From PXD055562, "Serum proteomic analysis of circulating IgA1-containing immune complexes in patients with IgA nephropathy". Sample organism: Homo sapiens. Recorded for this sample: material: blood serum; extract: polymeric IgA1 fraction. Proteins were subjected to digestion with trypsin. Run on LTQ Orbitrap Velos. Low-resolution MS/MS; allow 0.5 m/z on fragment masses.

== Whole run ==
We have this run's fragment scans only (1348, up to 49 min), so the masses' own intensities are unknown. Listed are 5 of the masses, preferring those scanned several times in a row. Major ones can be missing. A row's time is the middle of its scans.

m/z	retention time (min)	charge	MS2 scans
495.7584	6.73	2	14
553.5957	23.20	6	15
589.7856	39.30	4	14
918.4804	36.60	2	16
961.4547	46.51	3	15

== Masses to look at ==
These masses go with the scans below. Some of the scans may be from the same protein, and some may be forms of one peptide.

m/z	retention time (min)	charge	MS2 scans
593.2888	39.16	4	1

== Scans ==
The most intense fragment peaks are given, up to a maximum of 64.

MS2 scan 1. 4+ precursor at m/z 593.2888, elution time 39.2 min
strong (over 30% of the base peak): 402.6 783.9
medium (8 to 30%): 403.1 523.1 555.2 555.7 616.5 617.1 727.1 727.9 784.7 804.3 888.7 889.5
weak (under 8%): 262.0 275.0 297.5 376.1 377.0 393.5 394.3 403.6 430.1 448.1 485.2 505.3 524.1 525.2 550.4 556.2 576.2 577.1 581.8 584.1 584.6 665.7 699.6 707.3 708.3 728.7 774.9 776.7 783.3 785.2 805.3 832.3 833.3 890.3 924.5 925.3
Proposed sequence: none found

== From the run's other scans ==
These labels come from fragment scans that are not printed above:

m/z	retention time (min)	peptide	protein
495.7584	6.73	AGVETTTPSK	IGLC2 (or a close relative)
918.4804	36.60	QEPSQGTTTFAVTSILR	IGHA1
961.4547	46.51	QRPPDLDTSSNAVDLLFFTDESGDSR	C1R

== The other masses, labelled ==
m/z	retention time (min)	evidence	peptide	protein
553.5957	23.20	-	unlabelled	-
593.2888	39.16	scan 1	unlabelled	-
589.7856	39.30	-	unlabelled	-